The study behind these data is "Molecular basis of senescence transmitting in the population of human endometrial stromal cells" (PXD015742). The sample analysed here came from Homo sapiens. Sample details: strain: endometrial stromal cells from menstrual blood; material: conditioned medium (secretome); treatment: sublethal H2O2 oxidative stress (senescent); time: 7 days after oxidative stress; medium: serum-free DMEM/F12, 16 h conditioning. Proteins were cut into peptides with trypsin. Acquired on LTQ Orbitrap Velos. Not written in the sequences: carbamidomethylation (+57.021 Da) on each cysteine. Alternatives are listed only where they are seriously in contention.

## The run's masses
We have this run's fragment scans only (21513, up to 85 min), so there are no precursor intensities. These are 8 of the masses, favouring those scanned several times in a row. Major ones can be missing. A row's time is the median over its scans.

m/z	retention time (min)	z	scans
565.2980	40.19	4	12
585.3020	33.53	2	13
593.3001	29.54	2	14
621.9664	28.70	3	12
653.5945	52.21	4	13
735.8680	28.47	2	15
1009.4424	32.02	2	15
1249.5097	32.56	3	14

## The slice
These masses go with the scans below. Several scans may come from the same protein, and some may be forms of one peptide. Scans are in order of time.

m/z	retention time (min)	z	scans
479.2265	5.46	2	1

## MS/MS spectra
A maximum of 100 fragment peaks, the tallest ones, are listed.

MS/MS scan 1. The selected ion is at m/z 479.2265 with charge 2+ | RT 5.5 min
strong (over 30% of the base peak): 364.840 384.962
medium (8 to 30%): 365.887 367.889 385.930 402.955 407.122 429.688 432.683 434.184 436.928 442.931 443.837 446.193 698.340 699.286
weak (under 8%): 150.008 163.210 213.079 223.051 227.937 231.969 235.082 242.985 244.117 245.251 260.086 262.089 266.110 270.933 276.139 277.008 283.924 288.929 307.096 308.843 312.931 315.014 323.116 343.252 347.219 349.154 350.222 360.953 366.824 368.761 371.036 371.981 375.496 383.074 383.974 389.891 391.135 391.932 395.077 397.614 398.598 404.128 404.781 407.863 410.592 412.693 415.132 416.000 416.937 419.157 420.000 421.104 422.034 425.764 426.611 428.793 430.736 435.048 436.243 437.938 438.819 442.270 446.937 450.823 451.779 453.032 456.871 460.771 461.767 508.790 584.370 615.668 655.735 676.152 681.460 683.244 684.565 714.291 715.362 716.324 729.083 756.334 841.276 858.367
Ions assigned: y6 698.340, y7 858.367, y7(2+) 429.688, b6 714.291
Call: VCNNPEPK
Certainty: probable, 90%
Protein: Semaphorin-5A (SEMA5A, Q13591)

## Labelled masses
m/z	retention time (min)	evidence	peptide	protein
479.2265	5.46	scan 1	VCNNPEPK	SEMA5A